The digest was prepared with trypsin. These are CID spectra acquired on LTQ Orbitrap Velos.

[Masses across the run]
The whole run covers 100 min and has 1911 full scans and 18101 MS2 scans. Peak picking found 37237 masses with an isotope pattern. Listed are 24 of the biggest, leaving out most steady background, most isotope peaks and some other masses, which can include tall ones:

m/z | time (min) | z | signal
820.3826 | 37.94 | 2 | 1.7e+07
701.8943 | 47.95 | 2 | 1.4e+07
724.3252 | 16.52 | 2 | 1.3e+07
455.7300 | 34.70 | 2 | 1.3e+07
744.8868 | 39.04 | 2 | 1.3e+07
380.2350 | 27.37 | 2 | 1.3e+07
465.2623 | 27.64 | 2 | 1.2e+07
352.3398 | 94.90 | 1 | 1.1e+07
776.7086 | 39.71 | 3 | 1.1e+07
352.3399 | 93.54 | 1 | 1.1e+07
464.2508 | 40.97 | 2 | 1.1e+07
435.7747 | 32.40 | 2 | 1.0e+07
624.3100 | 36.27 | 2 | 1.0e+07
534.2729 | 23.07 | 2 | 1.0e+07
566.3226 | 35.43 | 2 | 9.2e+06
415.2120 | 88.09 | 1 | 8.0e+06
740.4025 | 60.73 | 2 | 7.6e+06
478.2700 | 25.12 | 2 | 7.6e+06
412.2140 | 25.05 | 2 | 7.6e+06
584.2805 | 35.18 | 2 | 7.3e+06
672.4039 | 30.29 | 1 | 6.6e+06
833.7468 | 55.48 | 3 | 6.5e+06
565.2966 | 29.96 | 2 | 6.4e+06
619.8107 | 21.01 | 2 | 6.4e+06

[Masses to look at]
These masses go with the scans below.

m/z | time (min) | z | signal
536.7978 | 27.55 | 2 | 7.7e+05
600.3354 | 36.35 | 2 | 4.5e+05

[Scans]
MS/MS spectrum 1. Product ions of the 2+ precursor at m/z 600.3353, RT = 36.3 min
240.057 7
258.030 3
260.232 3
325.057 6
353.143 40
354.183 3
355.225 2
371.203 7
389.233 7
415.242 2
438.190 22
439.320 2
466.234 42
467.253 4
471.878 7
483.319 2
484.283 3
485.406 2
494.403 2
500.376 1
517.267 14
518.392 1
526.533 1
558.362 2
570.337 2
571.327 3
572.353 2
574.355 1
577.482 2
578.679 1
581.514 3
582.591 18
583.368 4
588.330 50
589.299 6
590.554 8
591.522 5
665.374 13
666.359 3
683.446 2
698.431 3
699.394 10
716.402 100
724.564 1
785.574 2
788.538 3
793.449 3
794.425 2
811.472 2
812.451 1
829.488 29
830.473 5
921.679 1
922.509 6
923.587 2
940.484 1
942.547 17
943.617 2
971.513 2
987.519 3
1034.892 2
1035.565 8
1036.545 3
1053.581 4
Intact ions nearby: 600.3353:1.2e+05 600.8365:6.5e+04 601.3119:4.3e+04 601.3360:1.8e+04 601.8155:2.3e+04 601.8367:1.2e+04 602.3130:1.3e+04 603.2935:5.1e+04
Candidates, best first:
#1 EQLIQAQEIK, probability 0.95
Fragment annotation: 354.183: b3-NH3, 371.203: b3, 389.233: y3, 415.242: y7 2+, 467.253: b4-NH3, 484.283: b4, 570.337: y5-H2O, 571.327: y5-NH3, 588.330: y5, 665.374: b6-H2O, 666.359: b6-NH3, 699.394: y6-NH3, 716.402: y6, 793.449: b7-H2O, 794.425: b7-NH3, 811.472: y7-H2O, 812.451: y7-NH3, 829.488: y7, 922.509: b8-H2O, 940.484: b8, 942.547: y8, 1035.565: b9-H2O, 1036.545: b9-NH3, 1053.581: b9

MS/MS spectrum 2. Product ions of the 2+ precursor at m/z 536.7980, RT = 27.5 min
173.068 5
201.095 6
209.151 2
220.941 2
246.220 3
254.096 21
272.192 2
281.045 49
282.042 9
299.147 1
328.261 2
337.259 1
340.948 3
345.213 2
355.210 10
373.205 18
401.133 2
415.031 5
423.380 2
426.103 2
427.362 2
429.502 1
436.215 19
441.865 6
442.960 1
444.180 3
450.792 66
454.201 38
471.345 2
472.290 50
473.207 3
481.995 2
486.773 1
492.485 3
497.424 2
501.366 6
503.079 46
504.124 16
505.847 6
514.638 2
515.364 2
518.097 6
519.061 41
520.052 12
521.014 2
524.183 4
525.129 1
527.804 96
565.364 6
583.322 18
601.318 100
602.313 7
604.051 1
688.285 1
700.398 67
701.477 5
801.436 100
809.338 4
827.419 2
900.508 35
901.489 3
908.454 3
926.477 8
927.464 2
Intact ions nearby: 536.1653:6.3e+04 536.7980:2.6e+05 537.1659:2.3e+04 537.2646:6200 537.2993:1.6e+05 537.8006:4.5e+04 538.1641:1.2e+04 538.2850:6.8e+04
Candidates, best first:
#1 ATVTVEPEVK, probability 0.99
Fragment annotation: 345.213: a4, 355.210: b4-H2O, 373.205: b4, 472.290: b5, 527.804: prec-H2O 2+, 583.322: b6-H2O, 601.318: b6, 602.313: b6 13C, 700.398: y6, 801.436: y7, 827.419: b8, 900.508: y8, 908.454: b9-H2O, 926.477: b9

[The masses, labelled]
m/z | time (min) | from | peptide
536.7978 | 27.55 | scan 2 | ATVTVEPEVK
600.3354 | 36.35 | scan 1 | EQLIQAQEIK